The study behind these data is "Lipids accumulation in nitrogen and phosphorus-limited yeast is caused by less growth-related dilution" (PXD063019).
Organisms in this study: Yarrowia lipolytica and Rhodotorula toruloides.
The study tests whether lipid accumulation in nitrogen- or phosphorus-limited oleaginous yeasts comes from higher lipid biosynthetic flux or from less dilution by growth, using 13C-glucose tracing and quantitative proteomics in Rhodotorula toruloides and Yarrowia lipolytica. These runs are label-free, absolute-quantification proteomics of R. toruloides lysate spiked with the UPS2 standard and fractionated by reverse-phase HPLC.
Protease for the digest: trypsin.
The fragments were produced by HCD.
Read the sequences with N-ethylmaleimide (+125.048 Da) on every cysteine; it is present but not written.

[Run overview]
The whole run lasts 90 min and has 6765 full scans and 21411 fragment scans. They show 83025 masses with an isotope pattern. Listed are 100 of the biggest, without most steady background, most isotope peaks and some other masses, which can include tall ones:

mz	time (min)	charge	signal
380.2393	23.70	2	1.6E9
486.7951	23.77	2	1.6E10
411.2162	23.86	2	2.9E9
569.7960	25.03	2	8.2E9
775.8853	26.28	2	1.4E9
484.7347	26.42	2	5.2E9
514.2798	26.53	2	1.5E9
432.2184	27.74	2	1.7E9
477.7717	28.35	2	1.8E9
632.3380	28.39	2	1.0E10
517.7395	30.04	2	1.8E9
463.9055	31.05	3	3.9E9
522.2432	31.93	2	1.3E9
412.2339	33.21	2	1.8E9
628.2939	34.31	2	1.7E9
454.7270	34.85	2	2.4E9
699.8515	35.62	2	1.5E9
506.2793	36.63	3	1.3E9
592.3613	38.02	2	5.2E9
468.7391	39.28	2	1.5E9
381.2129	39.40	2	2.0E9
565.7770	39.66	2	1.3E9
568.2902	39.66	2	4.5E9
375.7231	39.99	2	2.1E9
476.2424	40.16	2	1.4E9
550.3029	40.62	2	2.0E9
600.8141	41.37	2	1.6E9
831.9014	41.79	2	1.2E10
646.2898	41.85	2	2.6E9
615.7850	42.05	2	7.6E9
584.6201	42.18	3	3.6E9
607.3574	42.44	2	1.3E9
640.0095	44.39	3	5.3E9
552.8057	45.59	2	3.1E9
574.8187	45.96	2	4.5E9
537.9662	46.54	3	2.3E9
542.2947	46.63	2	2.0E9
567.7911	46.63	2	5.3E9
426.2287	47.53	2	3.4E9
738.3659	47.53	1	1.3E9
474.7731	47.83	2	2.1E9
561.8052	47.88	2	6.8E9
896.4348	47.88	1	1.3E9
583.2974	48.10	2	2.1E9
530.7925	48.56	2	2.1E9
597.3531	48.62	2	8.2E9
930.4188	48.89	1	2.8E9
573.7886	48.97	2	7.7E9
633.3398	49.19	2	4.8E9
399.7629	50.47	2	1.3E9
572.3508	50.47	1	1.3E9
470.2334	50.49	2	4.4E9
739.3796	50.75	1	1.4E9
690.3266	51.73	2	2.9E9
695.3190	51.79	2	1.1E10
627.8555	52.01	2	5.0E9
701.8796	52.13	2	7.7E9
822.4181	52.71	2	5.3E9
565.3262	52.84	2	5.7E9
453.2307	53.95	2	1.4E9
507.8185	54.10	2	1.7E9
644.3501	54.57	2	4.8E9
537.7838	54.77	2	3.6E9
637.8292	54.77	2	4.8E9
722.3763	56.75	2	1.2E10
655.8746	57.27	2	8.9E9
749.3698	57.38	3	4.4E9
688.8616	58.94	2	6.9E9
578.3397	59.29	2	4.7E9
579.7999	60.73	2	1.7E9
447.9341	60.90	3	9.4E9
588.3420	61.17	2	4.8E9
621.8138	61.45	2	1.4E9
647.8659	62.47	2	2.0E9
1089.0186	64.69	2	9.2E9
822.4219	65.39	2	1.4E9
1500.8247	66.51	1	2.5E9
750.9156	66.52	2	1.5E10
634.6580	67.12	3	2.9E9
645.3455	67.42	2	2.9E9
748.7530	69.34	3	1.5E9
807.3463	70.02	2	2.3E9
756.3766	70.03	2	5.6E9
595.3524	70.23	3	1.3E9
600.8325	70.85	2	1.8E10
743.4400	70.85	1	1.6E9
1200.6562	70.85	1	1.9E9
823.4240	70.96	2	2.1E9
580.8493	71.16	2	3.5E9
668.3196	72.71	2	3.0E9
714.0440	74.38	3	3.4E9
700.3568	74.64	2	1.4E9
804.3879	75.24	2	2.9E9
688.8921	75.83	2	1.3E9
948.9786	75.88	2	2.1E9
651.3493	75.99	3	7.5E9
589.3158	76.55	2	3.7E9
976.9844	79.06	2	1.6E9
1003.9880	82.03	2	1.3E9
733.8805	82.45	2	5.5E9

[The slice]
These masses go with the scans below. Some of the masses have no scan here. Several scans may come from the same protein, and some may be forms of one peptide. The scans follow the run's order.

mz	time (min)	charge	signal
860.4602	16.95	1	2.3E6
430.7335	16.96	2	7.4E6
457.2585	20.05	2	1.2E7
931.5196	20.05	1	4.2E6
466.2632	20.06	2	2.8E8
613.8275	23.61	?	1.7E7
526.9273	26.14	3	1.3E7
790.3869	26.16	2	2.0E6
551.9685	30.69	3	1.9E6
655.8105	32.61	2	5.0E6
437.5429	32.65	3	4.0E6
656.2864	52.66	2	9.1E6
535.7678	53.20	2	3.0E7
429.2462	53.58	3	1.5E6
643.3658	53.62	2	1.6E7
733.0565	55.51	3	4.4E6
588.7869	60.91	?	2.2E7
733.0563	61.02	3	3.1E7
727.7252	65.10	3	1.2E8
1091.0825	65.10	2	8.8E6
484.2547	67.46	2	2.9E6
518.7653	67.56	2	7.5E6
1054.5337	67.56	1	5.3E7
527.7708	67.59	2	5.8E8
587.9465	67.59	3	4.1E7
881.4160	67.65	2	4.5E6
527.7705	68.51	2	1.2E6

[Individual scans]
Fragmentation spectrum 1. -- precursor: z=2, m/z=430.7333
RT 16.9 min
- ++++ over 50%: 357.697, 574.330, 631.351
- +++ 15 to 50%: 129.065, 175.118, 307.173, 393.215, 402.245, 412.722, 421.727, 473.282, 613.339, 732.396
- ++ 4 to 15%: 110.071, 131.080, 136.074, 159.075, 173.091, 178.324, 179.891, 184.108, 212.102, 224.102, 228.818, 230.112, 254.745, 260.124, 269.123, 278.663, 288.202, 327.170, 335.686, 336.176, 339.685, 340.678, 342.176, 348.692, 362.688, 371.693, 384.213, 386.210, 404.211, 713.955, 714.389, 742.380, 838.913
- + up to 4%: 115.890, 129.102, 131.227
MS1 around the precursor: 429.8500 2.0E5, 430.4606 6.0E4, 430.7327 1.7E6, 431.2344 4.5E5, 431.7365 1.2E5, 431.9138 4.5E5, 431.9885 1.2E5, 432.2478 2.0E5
Assignment: GATGTANLR
Posterior probability: 0.98
Source protein: Obg-like ATPase homolog (FGENESH: predicted gene_8.157, A0A0K3CMQ5)
Peak identities: b2 = 129.065, internal TG-CO = 131.080, internal TG = 159.075, internal AT = 173.091, y1 = 175.118, b3-H2O = 212.102, b3 = 230.112, internal TGT = 260.124, b4-H2O = 269.123, y5-H2O++ = 278.663, y2 = 288.202, y6-H2O++ = 307.173, y7-H2O++ = 357.697, y8-H2O++ = 393.215, y3 = 402.245, p-H2O++ = 421.727, y4 = 473.282, y5 = 574.330, y6-H2O = 613.339, y6 = 631.351, y7-H2O = 714.389, y7 = 732.396

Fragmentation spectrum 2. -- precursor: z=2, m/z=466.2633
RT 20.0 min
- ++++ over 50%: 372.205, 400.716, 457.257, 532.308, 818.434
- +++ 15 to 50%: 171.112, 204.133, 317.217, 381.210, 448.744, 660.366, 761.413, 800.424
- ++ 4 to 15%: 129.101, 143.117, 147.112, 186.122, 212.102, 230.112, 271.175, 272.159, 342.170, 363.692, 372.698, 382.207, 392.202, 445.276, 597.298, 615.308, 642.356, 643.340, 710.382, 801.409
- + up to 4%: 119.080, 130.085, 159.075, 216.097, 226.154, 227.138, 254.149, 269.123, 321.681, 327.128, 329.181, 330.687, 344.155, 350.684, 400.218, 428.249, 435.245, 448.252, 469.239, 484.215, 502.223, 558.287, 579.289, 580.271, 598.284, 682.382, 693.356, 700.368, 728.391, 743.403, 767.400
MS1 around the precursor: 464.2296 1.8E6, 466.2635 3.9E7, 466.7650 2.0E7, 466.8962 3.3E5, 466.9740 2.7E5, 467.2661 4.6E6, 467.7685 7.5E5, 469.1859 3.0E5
Assignment: LGTQSQIGK
Posterior probability: 0.99
Source protein: Obg-like ATPase homolog (FGENESH: predicted gene_8.157, A0A0K3CMQ5)
Peak identities: y1-H2O = 129.101, y1-NH3 = 130.085, a2 = 143.117, y1 = 147.112, internal GT = 159.075, b2 = 171.112, y2-H2O = 186.122, y2 = 204.133, internal TQ-H2O = 212.102, internal QS = 216.097, internal TQ = 230.112, b3-H2O = 254.149, b3 = 272.159, y3 = 317.217, y6-H2O++ = 321.681, internal SQI = 329.181, y6++ = 330.687, internal QSQ = 344.155, y7-H2O++ = 372.205, y7-NH3++ = 372.698, y7++ = 381.210, b4-H2O = 382.207, b4 = 400.218, y8-H2O++ = 400.716, y4-NH3 = 428.249, y4 = 445.276, p-H2O++ = 457.257, b5-H2O = 469.239, y5 = 532.308, b6-H2O = 597.298, b6-NH3 = 598.284, b6 = 615.308, y6-H2O = 642.356, y6-NH3 = 643.340, y6 = 660.366, b7-H2O = 710.382, b7 = 728.391, y7-H2O = 743.403, y7 = 761.413, b8-H2O = 767.400, y8-H2O = 800.424, y8-NH3 = 801.409, y8 = 818.434

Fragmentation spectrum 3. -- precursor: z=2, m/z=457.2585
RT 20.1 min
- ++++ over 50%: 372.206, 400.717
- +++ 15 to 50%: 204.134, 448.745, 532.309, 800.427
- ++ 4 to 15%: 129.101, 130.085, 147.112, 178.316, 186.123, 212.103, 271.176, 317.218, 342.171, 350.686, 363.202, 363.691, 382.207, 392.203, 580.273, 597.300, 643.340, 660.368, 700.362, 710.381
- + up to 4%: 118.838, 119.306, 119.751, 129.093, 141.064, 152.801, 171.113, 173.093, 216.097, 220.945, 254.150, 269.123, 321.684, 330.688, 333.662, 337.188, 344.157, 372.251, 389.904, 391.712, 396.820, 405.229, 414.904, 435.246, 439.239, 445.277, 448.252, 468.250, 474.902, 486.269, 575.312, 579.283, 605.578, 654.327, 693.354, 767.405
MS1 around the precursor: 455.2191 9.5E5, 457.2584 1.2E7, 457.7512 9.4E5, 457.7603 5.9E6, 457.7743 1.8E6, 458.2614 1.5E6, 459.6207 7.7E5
Against scan 2, this peptide measures about 18.01 Da lighter. Shared peaks include that scan's b2, y1, y2, y3, y4, y5, y6 and y6++. Moved by the same mass, divided by the ion's charge: scan 2's b3 to 254.150, b4 to 382.207, b6 to 597.300, b7 to 710.381, y7++ to 372.206.
Assignment: LGT(-h2o)QSQIGK
Posterior probability: 0.90
Source protein: Obg-like ATPase homolog (FGENESH: predicted gene_8.157, A0A0K3CMQ5)
Peak identities: y1-H2O = 129.101, y1-NH3 = 130.085, internal GT(-h2o) = 141.064, y1 = 147.112, b2 = 171.113, y2-H2O = 186.123, y2 = 204.134, internal T(-h2o)Q = 212.103, internal QS = 216.097, b3 = 254.150, internal GT(-h2o)Q = 269.123, y3 = 317.218, y6-H2O++ = 321.684, y6++ = 330.688, internal QSQ = 344.157, y7-H2O++ = 363.202, y7-NH3++ = 363.691, y7++ = 372.206, b4 = 382.207, y8-H2O++ = 391.712, y8-NH3++ = 392.203, y8++ = 400.717, y4 = 445.277, p-H2O++ = 448.252, p-NH3++ = 448.745, y5 = 532.309, b6-H2O = 579.283, b6-NH3 = 580.273, b6 = 597.300, y6-NH3 = 643.340, y6 = 660.368, b7-NH3 = 693.354, b7 = 710.381, b8 = 767.405, y8 = 800.427

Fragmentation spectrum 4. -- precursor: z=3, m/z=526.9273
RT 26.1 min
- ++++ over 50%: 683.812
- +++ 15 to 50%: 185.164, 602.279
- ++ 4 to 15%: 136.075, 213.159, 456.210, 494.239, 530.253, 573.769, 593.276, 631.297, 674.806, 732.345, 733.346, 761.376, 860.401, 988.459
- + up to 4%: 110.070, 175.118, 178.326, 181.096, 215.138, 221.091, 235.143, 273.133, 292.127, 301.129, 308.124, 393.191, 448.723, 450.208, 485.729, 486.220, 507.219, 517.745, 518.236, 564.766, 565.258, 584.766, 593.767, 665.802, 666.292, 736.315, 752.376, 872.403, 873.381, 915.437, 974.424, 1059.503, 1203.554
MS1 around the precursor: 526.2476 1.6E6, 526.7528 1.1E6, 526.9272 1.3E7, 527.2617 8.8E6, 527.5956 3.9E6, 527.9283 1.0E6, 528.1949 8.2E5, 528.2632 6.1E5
Assignment: LVYGSAQQTHTSMR
Posterior probability: 0.99
Source protein: Signal recognition particle receptor subunit beta (FGENESH: predicted gene_7.404, A0A0K3CGR3)
Peak identities: imm. H = 110.070, imm. Y = 136.075, y1 = 175.118, a2 = 185.164, b2 = 213.159, internal YG = 221.091, internal YGS = 308.124, y3 = 393.191, y12+++ = 456.210, y8-H2O++ = 485.729, y8-NH3++ = 486.220, y4 = 494.239, y9++ = 530.253, y10-H2O++ = 564.766, y10-NH3++ = 565.258, y10++ = 573.769, y11-H2O++ = 593.276, y11-NH3++ = 593.767, y11++ = 602.279, y5 = 631.297, y12-H2O++ = 674.806, y12++ = 683.812, y6 = 732.345, y13++ = 733.346, y7 = 860.401, y8 = 988.459, y9 = 1059.503, y11 = 1203.554

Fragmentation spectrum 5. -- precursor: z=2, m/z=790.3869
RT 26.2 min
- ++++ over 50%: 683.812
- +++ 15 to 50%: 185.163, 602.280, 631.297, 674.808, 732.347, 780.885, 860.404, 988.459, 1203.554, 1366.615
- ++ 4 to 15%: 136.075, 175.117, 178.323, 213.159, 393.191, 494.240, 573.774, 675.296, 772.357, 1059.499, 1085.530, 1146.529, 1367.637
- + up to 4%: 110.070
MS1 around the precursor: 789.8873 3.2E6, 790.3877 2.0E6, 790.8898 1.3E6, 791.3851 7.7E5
Assignment: LVYGSAQQTHTSMR via the M+1 peak
Posterior probability: 0.99
Source protein: Signal recognition particle receptor subunit beta (FGENESH: predicted gene_7.404, A0A0K3CGR3)
Peak identities: imm. H = 110.070, imm. Y = 136.075, y1 = 175.117, a2 = 185.163, b2 = 213.159, y3 = 393.191, y4 = 494.240, y10++ = 573.774, y11++ = 602.280, y5 = 631.297, y12-H2O++ = 674.808, y12-NH3++ = 675.296, y12++ = 683.812, y6 = 732.347, p-H2O++ = 780.885, y7 = 860.404, y8 = 988.459, y9 = 1059.499, b10 = 1085.530, y10 = 1146.529, y11 = 1203.554, y12 = 1366.615

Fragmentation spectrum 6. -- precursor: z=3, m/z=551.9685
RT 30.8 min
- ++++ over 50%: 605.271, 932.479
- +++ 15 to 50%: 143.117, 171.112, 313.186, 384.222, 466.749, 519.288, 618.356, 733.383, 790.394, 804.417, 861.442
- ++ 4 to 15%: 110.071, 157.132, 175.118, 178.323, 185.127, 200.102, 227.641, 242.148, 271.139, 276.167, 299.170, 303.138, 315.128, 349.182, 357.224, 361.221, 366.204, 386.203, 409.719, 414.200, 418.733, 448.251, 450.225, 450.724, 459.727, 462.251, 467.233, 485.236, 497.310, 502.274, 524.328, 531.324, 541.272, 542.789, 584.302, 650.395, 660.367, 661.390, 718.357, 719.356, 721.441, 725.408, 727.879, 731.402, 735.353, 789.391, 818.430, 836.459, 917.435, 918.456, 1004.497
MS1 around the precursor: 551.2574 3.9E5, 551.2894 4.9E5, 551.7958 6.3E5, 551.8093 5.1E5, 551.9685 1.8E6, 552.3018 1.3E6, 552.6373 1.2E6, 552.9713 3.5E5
Assignment: SRIPPVADSAEVERK
Posterior probability: 0.99
Source protein: Geranylgeranyl transferase type-2 subunit alpha (FGENESH: predicted gene_6.149, A0A0K3CJM8)
Peak identities: b4++ = 227.641, b5++ = 276.167, b3 = 357.224, b7++ = 361.221, y6++ = 366.204, y7++ = 409.719, b8++ = 418.733, b9++ = 462.251, y8++ = 467.233, y4 = 531.324, b6 = 650.395, y5 = 660.367, b7 = 721.441, y6 = 731.402, y7 = 818.430, b8 = 836.459, y9 = 1004.497
Another precursor seems to contribute: AVAGADVAVSSR [z=2] - b2 = 171.112, y1 = 175.118, b3 = 242.148, b4 = 299.170, y3 = 349.182, y4 = 448.251, b6 = 485.236, y5 = 519.288, b7 = 584.302, y6 = 618.356, y7 = 733.383, y8 = 804.417, y9 = 861.442, y10 = 932.479

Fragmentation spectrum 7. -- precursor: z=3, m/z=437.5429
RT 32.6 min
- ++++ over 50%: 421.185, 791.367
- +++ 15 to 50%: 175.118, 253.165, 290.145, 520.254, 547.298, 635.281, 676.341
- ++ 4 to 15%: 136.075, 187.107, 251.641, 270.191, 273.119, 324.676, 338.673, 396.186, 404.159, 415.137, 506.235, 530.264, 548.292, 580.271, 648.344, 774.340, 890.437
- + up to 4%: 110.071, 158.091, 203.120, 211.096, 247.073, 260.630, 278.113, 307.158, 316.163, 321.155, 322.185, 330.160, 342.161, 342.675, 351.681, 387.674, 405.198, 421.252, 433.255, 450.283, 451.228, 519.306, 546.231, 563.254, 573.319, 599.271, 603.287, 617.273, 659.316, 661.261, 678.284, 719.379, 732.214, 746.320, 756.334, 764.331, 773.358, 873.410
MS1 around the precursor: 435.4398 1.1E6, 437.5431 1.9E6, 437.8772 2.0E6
Assignment: LRYNEDVMDR
Posterior probability: 0.99
Source protein: Ubiquinone biosynthesis protein (FGENESH: predicted gene_9.97, A0A0K3CKD1)
Peak identities: imm. Y = 136.075, y1-NH3 = 158.091, y1 = 175.118, y3++ = 211.096, internal MD = 247.073, b2-NH3 = 253.165, y4++ = 260.630, b2 = 270.191, y2-NH3 = 273.119, internal YN = 278.113, y2 = 290.145, b5-NH3++ = 330.160, b5++ = 338.673, b6-NH3++ = 387.674, b6++ = 396.186, y3-NH3 = 404.159, y3 = 421.185, b3 = 433.255, a4 = 519.306, y4 = 520.254, b4 = 547.298, internal RYNE = 563.254, y9++ = 599.271, y5-H2O = 617.273, y5 = 635.281, a5 = 648.344, b5-NH3 = 659.316, b5 = 676.341, y6-H2O = 746.320, b6-H2O = 773.358, b6-NH3 = 774.340, b6 = 791.367, b7-NH3 = 873.410, b7 = 890.437
Another precursor seems to contribute: YRADPEEFER [z=3] - y3 = 451.228, b4 = 506.235, y4 = 580.271, b5 = 603.287

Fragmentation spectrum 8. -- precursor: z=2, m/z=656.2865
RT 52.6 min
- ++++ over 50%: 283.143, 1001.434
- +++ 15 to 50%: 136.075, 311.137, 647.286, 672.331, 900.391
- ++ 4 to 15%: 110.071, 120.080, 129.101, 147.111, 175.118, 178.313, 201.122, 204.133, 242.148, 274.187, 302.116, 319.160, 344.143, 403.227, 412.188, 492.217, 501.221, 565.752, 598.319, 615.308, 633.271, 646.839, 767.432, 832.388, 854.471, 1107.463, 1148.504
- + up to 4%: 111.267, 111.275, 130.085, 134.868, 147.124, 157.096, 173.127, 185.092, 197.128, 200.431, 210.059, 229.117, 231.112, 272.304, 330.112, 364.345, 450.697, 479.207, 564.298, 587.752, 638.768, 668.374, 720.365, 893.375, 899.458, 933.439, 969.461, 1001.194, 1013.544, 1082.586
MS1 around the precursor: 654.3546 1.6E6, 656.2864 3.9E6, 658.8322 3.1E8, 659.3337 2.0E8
Assignment: YFTCGPDEVR
Posterior probability: 0.99
Source protein: Obg-like ATPase homolog (FGENESH: predicted gene_8.157, A0A0K3CMQ5)
Peak identities: imm. F = 120.080, imm. Y = 136.075, y1 = 175.118, internal EV-CO = 201.122, internal EV = 229.117, y2 = 274.187, a2 = 283.143, internal TC-CO = 302.116, b2 = 311.137, internal TC = 330.112, internal DEV = 344.143, y3 = 403.227, b3 = 412.188, y7++ = 450.697, y8-H2O++ = 492.217, y8++ = 501.221, y9-H2O++ = 565.752, y5 = 615.308, p-H2O++ = 647.286, y6 = 672.331, y7 = 900.391, y8 = 1001.434, y9 = 1148.504

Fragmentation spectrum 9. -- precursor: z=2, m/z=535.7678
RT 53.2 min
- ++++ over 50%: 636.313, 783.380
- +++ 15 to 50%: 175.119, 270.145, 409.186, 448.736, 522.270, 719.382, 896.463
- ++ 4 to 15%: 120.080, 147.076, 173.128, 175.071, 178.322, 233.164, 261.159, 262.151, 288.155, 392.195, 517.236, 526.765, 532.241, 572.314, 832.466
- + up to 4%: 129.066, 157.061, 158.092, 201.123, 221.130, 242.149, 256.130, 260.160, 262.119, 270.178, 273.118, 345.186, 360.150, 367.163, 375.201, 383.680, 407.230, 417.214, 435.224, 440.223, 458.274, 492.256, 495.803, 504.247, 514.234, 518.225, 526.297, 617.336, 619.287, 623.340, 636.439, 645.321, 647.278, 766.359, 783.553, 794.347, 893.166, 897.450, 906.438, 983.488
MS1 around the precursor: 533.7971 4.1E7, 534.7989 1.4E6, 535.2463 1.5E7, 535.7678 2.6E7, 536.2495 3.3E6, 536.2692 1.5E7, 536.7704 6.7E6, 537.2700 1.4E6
Assignment: SSLFNIM(ox)SR
Posterior probability: 0.99
Source protein: Obg-like ATPase homolog (FGENESH: predicted gene_8.157, A0A0K3CMQ5)
Peak identities: imm. F = 120.080, a2 = 147.076, b2-H2O = 157.061, y1-NH3 = 158.092, internal SL-CO = 173.128, b2 = 175.071, y1 = 175.119, internal SL = 201.123, internal LF-CO = 233.164, a3 = 260.160, internal LF = 261.159, internal FN = 262.119, y2 = 262.151, b3-H2O = 270.145, b3 = 288.155, y3-CH4SO = 345.186, internal LFN = 375.201, y6-NH3++ = 383.680, y6++ = 392.195, a4 = 407.230, y3 = 409.186, b4-H2O = 417.214, b4 = 435.224, y7-NH3++ = 440.223, y7++ = 448.736, y4-CH4SO = 458.274, y8++ = 492.256, y4 = 522.270, p-H2O++ = 526.765, b5-NH3 = 532.241, y5-CH4SO = 572.314, y5-NH3 = 619.287, y5 = 636.313, b6-NH3 = 645.321, y6-CH4SO = 719.382, y6-NH3 = 766.359, y6 = 783.380, y7-CH4SO = 832.466, y7 = 896.463, y8 = 983.488

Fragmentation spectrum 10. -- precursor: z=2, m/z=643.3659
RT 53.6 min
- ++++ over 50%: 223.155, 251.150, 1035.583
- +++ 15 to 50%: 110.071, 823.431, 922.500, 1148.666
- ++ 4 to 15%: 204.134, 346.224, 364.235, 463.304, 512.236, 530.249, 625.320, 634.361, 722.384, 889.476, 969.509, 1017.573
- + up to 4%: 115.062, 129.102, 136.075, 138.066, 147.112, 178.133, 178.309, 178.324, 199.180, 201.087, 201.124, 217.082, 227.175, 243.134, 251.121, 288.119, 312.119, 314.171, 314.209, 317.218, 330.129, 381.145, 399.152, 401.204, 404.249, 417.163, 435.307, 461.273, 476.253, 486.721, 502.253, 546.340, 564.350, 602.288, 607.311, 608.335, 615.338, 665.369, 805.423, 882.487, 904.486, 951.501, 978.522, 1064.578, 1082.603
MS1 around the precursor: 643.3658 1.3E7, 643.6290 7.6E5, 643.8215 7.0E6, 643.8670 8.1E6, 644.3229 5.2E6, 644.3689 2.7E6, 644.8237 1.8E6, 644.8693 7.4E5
Assignment: HILVTGGFGSIGK
Posterior probability: 0.99
Source protein: Proteophosphoglycan ppg4 (FGENESH: predicted gene_7.318, A0A0K3CHH3)
Peak identities: imm. H = 110.071, y1-H2O = 129.102, y1 = 147.112, internal IL-CO = 199.180, internal VT = 201.124, y2 = 204.134, a2 = 223.155, internal IL = 227.175, b2 = 251.150, internal LVT = 314.209, y3 = 317.218, b3-H2O = 346.224, b3 = 364.235, y4 = 404.249, a4 = 435.307, y5 = 461.273, b4 = 463.304, b10-H2O++ = 476.253, b5-H2O = 546.340, b5 = 564.350, y6 = 608.335, p-H2O++ = 634.361, y7 = 665.369, y8 = 722.384, y9-H2O = 805.423, y9 = 823.431, b9 = 882.487, y10-H2O = 904.486, y10 = 922.500, b10-H2O = 951.501, b10 = 969.509, y11-H2O = 1017.573, y11 = 1035.583, b11-H2O = 1064.578, b11 = 1082.603, y12 = 1148.666

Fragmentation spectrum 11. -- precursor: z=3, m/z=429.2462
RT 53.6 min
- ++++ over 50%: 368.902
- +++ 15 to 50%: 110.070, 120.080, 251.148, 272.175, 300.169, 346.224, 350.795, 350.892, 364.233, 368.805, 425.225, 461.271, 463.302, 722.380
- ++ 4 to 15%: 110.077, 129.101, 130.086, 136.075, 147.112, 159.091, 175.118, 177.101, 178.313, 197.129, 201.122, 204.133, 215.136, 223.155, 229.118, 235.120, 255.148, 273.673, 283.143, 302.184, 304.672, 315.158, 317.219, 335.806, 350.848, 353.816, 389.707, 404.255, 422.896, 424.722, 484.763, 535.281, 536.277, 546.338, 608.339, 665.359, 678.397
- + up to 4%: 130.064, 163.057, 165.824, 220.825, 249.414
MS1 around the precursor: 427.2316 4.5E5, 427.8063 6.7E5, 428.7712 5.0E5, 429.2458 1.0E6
Same neutral mass as scan 10, at another charge and at about the same time. Recurring here: scan 10's y1, y2, y3, y4, y5, y6, y7 and y8.
Assignment: HILVTGGFGSIGK
Posterior probability: 0.99
Source protein: Proteophosphoglycan ppg4 (FGENESH: predicted gene_7.318, A0A0K3CHH3)
Peak identities: imm. H = 110.070, imm. F = 120.080, y1-H2O = 129.101, y1-NH3 = 130.086, y1 = 147.112, internal VT = 201.122, y2 = 204.133, a2 = 223.155, b2 = 251.148, b5-H2O++ = 273.673, b6-H2O++ = 302.184, y6++ = 304.672, y3 = 317.219, b3-H2O = 346.224, b3 = 364.233, y4 = 404.255, y5 = 461.271, b4 = 463.302, b5-H2O = 546.338, y6 = 608.339, y7 = 665.359, b7 = 678.397, y8 = 722.380

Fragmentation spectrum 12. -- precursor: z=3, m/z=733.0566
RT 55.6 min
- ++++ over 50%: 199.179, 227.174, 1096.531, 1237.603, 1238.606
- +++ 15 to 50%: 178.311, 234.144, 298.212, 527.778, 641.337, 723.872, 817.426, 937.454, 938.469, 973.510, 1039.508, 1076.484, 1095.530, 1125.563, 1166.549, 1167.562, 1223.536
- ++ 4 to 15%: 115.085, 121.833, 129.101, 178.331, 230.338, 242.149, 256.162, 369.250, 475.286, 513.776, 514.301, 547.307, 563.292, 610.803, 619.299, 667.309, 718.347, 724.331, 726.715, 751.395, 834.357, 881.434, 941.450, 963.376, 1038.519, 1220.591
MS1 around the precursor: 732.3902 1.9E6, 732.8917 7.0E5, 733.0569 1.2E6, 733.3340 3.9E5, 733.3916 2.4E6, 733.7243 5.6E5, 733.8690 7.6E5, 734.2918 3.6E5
Assignment: AMLGRPSNNLAVGVVGM(ox)PNVGK
Posterior probability: 0.90
Source protein: Obg-like ATPase homolog (FGENESH: predicted gene_8.157, A0A0K3CMQ5)
Peak identities: y1-H2O = 129.101, y5 = 514.301, b10++ = 527.778, b11++ = 563.292, b13++ = 641.337, y7 = 718.347, y8 = 817.426, b9 = 941.450, y10 = 973.510, b11 = 1125.563

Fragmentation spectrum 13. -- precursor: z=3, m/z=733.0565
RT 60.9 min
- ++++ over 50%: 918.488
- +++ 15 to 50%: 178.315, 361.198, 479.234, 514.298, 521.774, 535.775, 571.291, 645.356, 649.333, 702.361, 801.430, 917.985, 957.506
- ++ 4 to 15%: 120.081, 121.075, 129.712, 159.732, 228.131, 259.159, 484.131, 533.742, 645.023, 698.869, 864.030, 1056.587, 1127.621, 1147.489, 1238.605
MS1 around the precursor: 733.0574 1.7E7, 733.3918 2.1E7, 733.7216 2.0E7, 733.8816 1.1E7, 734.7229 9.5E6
Assignment: AM(ox)LGRPSNNLAVGVVGMPNVGK
Posterior probability: 0.90
Source protein: Obg-like ATPase homolog (FGENESH: predicted gene_8.157, A0A0K3CMQ5)
Peak identities: b9++ = 479.234, y5 = 514.298, b10++ = 535.775, b11++ = 571.291, b13++ = 649.333, b14++ = 698.869, y7 = 702.361, y8 = 801.430, y10 = 957.506, y11 = 1056.587, y12 = 1127.621

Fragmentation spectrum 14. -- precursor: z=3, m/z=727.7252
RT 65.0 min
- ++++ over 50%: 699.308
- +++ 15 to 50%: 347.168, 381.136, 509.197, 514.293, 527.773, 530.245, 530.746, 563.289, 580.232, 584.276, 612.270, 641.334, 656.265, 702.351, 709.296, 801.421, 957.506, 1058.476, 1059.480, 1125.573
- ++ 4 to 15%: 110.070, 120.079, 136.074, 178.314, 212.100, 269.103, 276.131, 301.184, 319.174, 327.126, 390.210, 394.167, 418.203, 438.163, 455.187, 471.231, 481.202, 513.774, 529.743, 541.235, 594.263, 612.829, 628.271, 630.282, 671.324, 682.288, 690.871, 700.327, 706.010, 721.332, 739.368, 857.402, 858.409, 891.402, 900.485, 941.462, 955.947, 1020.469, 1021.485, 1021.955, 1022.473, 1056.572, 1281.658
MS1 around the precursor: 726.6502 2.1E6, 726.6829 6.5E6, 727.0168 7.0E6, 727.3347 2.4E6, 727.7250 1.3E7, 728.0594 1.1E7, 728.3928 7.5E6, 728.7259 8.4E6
Relative to scan 13, this peptide measures about 15.99 Da lighter. Shared peaks include that scan's y5, y7, y8, y10 and y11. Shifted by that mass, divided by the ion's charge: scan 13's b9++ to 471.231, b10++ to 527.773, b11++ to 563.289, b13++ to 641.334, b14++ to 690.871.
Assignment: AMLGRPSNNLAVGVVGMPNVGK
Posterior probability: 0.90
Source protein: Obg-like ATPase homolog (FGENESH: predicted gene_8.157, A0A0K3CMQ5)
Peak identities: b9++ = 471.231, y5 = 514.293, b10++ = 527.773, b11++ = 563.289, b12++ = 612.829, b13++ = 641.334, b14++ = 690.871, y7 = 702.351, y8 = 801.421, y9 = 900.485, b9 = 941.462, y10 = 957.506, y11 = 1056.572, b11 = 1125.573, b13 = 1281.658
Another precursor seems to contribute: AGAFAPNDIYVPAGNTGMEPGK [z=3] - y3 = 301.184, b4 = 347.168, b5 = 418.203, b9 = 857.402, b10 = 1020.469, y11 = 1058.476

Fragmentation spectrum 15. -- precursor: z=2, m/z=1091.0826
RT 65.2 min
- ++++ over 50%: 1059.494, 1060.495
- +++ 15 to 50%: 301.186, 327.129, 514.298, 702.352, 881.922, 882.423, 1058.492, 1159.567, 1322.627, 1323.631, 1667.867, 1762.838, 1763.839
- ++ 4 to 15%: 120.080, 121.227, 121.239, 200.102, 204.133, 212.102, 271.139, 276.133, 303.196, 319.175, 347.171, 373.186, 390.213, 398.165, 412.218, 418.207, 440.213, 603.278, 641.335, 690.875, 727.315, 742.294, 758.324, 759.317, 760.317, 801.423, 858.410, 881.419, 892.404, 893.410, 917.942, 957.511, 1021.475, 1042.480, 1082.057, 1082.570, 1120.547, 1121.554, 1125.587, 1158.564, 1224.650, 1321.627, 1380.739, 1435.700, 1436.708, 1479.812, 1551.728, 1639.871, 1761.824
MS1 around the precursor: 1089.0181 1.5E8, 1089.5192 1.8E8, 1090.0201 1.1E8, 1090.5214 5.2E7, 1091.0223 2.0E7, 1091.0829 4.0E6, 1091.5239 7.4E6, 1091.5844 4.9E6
The same neutral mass as scan 14, at another charge and at about the same time. Recurring here: scan 14's b11, b13++, b14++, y5, y7, y8 and y10.
Assignment: AMLGRPSNNLAVGVVGMPNVGK
Posterior probability: 0.90
Source protein: Obg-like ATPase homolog (FGENESH: predicted gene_8.157, A0A0K3CMQ5)
Peak identities: y2 = 204.133, b4 = 373.186, y5 = 514.298, b13++ = 641.335, b14++ = 690.875, y7 = 702.352, y8 = 801.423, y10 = 957.511, p-NH3++ = 1082.570, b11 = 1125.587, b12 = 1224.650, b14 = 1380.739, b15 = 1479.812, a17 = 1639.871, b17 = 1667.867

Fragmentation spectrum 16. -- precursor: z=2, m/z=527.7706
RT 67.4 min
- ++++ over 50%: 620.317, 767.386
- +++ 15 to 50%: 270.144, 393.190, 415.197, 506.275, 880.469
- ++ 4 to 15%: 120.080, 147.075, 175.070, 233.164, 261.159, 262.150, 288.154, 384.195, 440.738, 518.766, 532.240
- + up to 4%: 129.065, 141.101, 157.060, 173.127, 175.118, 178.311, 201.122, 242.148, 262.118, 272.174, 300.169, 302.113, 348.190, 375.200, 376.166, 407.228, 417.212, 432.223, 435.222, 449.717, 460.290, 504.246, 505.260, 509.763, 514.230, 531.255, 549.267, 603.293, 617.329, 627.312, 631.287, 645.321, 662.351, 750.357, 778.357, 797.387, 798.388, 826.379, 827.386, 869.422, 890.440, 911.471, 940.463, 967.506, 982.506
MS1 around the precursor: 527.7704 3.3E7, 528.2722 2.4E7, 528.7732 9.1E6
Relative to scan 9, the neutral mass is about 15.99 Da lighter. Shared peaks include that scan's b2, b3, b4, y1 and y2. Moved by the same mass, divided by the ion's charge: that scan's y3 to 393.190, y4 to 506.275, y5 to 620.317, y6 to 767.386, y6++ to 384.195.
Assignment: SSLFNIMSR
Posterior probability: 0.99
Source protein: Obg-like ATPase homolog (FGENESH: predicted gene_8.157, A0A0K3CMQ5)
Peak identities: imm. F = 120.080, a2 = 147.075, b2-H2O = 157.060, internal SL-CO = 173.127, b2 = 175.070, y1 = 175.118, internal SL = 201.122, internal LF-CO = 233.164, internal LF = 261.159, internal FN = 262.118, y2 = 262.150, b3-H2O = 270.144, b3 = 288.154, internal SLF = 348.190, internal LFN = 375.200, y3-NH3 = 376.166, y6++ = 384.195, y3 = 393.190, a4 = 407.228, b4-H2O = 417.212, y7-NH3++ = 432.223, b4 = 435.222, y7++ = 440.738, y4 = 506.275, p-H2O++ = 518.766, b5-H2O = 531.255, b5-NH3 = 532.240, b5 = 549.267, y5-NH3 = 603.293, y5 = 620.317, b6-NH3 = 645.321, b6 = 662.351, y6-NH3 = 750.357, y6 = 767.386, y7 = 880.469, y8 = 967.506

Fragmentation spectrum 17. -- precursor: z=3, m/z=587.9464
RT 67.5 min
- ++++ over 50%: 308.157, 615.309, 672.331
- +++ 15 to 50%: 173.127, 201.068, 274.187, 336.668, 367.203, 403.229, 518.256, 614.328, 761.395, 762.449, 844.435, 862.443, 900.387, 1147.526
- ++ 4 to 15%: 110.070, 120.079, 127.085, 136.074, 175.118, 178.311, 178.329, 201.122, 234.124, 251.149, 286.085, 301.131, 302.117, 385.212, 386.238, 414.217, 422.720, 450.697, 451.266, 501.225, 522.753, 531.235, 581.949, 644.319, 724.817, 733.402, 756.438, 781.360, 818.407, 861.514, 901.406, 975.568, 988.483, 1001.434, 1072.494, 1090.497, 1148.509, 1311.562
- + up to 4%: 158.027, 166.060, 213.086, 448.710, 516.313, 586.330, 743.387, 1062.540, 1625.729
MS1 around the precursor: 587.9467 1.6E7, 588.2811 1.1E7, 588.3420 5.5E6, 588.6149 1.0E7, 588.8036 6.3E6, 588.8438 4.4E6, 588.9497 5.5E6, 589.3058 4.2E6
Compared with scan 8, the neutral mass is about 450.26 Da heavier. The peaks in common include scan 8's y3, y5, y6, y7, y7++, y8, y8++ and y9. Shifted by that mass: that scan's b2 to 761.395 (b6 here), b3 to 862.443 (b7 here).
Assignment: SLIHYFTCGPDEVR
Posterior probability: 0.99
Source protein: Obg-like ATPase homolog (FGENESH: predicted gene_8.157, A0A0K3CMQ5)
Peak identities: imm. H = 110.070, imm. F = 120.079, imm. Y = 136.074, a2 = 173.127, y1 = 175.118, b2 = 201.122, internal PD = 213.086, internal IH = 251.149, y2 = 274.187, internal CG = 286.085, internal HY = 301.131, y5++ = 308.157, y6++ = 336.668, y3 = 403.229, b7-H2O++ = 422.720, y7++ = 450.697, b4 = 451.266, y8++ = 501.225, y4 = 518.256, p-H2O+++ = 581.949, a5 = 586.330, b5 = 614.328, y5 = 615.309, y6 = 672.331, y11++ = 724.817, a6 = 733.402, b6-H2O = 743.387, b6 = 761.395, y12++ = 781.360, b7-H2O = 844.435, b7 = 862.443, y7 = 900.387, y8 = 1001.434, b8-H2O = 1072.494, b8 = 1090.497, b9 = 1147.526, y9 = 1148.509, y10 = 1311.562

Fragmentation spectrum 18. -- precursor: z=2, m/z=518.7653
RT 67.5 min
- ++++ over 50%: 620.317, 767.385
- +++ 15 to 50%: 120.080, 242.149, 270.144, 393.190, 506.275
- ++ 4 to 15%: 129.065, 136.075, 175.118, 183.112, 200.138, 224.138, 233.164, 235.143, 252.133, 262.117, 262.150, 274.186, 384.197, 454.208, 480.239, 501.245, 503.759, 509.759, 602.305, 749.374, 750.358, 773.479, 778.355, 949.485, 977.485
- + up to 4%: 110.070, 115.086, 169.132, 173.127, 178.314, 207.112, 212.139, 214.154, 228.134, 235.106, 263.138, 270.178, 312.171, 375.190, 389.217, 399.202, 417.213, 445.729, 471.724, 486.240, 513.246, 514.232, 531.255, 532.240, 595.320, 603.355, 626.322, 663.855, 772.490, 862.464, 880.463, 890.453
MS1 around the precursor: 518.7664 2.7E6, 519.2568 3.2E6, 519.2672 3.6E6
Relative to scan 16, the neutral mass is about 18.01 Da lighter. Recurring here: that scan's y1, y2, y3, y4, y5, y6, y6++ and y7. Shifted by that mass: that scan's b3 to 270.144, b4 to 417.213, b5 to 531.255, y8 to 949.485.
Assignment: SS(-h2o)LFNIMSR
Posterior probability: 0.75
Lower-ranked matches: S(-h2o)SLFNIMSR (prob. 0.15)
The fragments leave the site open.
Source protein: Obg-like ATPase homolog (FGENESH: predicted gene_8.157, A0A0K3CMQ5)
Peak identities (best match): imm. F = 120.080, a2 = 129.065, y1 = 175.118, internal S(-h2o)L = 183.112, internal NI-CO = 200.138, internal NI = 228.134, a3 = 242.149, b3-H2O = 252.133, internal FN = 262.117, y2 = 262.150, b3 = 270.144, y6-H2O++ = 375.190, y6++ = 384.197, a4 = 389.217, y3 = 393.190, b4-H2O = 399.202, b4 = 417.213, y4 = 506.275, p-H2O++ = 509.759, b5-H2O = 513.246, b5-NH3 = 514.232, b5 = 531.255, y5-H2O = 602.305, y5 = 620.317, b6-H2O = 626.322, y6-H2O = 749.374, y6-NH3 = 750.358, y6 = 767.385, y7-H2O = 862.464, y7 = 880.463, y8 = 949.485

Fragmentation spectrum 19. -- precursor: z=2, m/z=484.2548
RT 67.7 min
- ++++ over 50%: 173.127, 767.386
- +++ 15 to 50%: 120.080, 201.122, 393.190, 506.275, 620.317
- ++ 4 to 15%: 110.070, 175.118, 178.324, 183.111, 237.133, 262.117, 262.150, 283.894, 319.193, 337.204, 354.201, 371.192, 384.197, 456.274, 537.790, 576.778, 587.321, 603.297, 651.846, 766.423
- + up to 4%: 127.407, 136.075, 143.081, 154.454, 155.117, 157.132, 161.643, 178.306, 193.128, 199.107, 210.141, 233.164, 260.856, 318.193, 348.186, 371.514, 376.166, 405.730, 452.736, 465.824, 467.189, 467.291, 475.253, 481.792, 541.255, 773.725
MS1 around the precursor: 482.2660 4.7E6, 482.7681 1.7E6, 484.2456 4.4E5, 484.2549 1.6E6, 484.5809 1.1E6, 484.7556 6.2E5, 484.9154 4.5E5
Against scan 16, the neutral mass is about 87.03 Da lighter. The peaks in common include scan 16's y1, y2, y3, y4, y5, y6 and y6++. Shifted by that mass: that scan's b3 to 201.122 (b2 here), b4 to 348.186 (b3 here).
Assignment: SLFNIMSR
Posterior probability: 0.99
Source protein: Obg-like ATPase homolog (FGENESH: predicted gene_8.157, A0A0K3CMQ5)
Peak identities: imm. F = 120.080, a2 = 173.127, y1 = 175.118, b2-H2O = 183.111, b2 = 201.122, internal FN = 262.117, y2 = 262.150, b3 = 348.186, y3-NH3 = 376.166, y6++ = 384.197, y3 = 393.190, p-H2O++ = 475.253, y4 = 506.275, y5-NH3 = 603.297, y5 = 620.317, y6 = 767.386

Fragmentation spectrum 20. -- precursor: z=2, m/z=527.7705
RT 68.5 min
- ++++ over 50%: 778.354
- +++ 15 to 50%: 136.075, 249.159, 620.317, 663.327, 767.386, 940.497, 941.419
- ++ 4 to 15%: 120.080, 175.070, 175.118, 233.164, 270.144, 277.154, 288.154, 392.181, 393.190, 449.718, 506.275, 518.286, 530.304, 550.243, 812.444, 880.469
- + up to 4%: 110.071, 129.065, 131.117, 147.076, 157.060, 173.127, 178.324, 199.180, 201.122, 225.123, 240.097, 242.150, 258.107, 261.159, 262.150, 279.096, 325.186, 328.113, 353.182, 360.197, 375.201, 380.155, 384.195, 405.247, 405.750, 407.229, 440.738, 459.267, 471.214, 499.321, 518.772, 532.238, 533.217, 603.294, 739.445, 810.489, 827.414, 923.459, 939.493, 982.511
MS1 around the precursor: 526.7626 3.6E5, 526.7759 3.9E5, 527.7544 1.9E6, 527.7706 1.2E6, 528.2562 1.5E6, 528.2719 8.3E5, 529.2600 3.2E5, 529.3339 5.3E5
The same precursor as scan 16. Shared peaks include scan 16's y2, y3, y4, y5, y6, y6++, y7 and y7++.
Assignment: SSLFNIMSR
Posterior probability: 0.99
Source protein: Obg-like ATPase homolog (FGENESH: predicted gene_8.157, A0A0K3CMQ5)
Peak identities: imm. F = 120.080, a2 = 147.076, b2-H2O = 157.060, b2 = 175.070, y1 = 175.118, y2 = 262.150, b3-H2O = 270.144, b3 = 288.154, internal LFN = 375.201, y6++ = 384.195, y3 = 393.190, y7++ = 440.738, y4 = 506.275, b5-NH3 = 532.238, y5-NH3 = 603.294, y5 = 620.317, y6 = 767.386, y7 = 880.469

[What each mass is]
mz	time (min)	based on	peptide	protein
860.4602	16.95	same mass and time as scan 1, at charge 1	GATGTANLR	Obg-like ATPase homolog (A0A0K3CMQ5)
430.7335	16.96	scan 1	GATGTANLR	Obg-like ATPase homolog (A0A0K3CMQ5)
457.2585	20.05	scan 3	LGT(-h2o)QSQIGK	Obg-like ATPase homolog (A0A0K3CMQ5)
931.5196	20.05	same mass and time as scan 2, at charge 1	LGTQSQIGK	Obg-like ATPase homolog (A0A0K3CMQ5)
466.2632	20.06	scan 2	LGTQSQIGK	Obg-like ATPase homolog (A0A0K3CMQ5)
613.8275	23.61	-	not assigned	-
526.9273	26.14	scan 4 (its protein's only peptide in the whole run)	LVYGSAQQTHTSMR	Signal recognition particle receptor subunit beta (A0A0K3CGR3) (rests on one peptide)
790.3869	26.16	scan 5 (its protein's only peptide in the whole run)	LVYGSAQQTHTSMR via the M+1 peak	Signal recognition particle receptor subunit beta (A0A0K3CGR3) (rests on one peptide)
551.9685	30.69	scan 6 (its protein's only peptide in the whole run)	SRIPPVADSAEVERK	Geranylgeranyl transferase type-2 subunit alpha (A0A0K3CJM8) (rests on one peptide)
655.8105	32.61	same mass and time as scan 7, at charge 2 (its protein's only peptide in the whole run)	LRYNEDVMDR	Ubiquinone biosynthesis protein (A0A0K3CKD1) (rests on one peptide)
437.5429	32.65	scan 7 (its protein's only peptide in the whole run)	LRYNEDVMDR	Ubiquinone biosynthesis protein (A0A0K3CKD1) (rests on one peptide)
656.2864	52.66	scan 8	YFTCGPDEVR	Obg-like ATPase homolog (A0A0K3CMQ5)
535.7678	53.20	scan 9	SSLFNIM(ox)SR	Obg-like ATPase homolog (A0A0K3CMQ5)
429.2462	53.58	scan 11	HILVTGGFGSIGK	Proteophosphoglycan ppg4 (A0A0K3CHH3)
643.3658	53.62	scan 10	HILVTGGFGSIGK	Proteophosphoglycan ppg4 (A0A0K3CHH3)
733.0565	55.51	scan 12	AMLGRPSNNLAVGVVGM(ox)PNVGK	Obg-like ATPase homolog (A0A0K3CMQ5)
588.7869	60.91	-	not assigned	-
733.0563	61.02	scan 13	AM(ox)LGRPSNNLAVGVVGMPNVGK	Obg-like ATPase homolog (A0A0K3CMQ5)
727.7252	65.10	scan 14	AMLGRPSNNLAVGVVGMPNVGK	Obg-like ATPase homolog (A0A0K3CMQ5)
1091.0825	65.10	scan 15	AMLGRPSNNLAVGVVGMPNVGK	Obg-like ATPase homolog (A0A0K3CMQ5)
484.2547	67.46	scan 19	SLFNIMSR	Obg-like ATPase homolog (A0A0K3CMQ5)
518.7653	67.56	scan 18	SS(-h2o)LFNIMSR (site uncertain)	Obg-like ATPase homolog (A0A0K3CMQ5)
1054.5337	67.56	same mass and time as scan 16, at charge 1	SSLFNIMSR	Obg-like ATPase homolog (A0A0K3CMQ5)
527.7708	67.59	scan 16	SSLFNIMSR	Obg-like ATPase homolog (A0A0K3CMQ5)
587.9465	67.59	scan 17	SLIHYFTCGPDEVR	Obg-like ATPase homolog (A0A0K3CMQ5)
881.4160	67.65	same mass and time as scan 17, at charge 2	SLIHYFTCGPDEVR	Obg-like ATPase homolog (A0A0K3CMQ5)
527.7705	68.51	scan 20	SSLFNIMSR	Obg-like ATPase homolog (A0A0K3CMQ5)

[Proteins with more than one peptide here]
- Scans 1, 2, 3, 8, 9, 12, 13, 14, 15, 16, 17, 18, 19 and 20: 7 peptides of Obg-like ATPase homolog (FGENESH: predicted gene_8.157, A0A0K3CMQ5). These scans cover residues 12-42, 172-180, 292-300 and 310-323 of its 395 residues.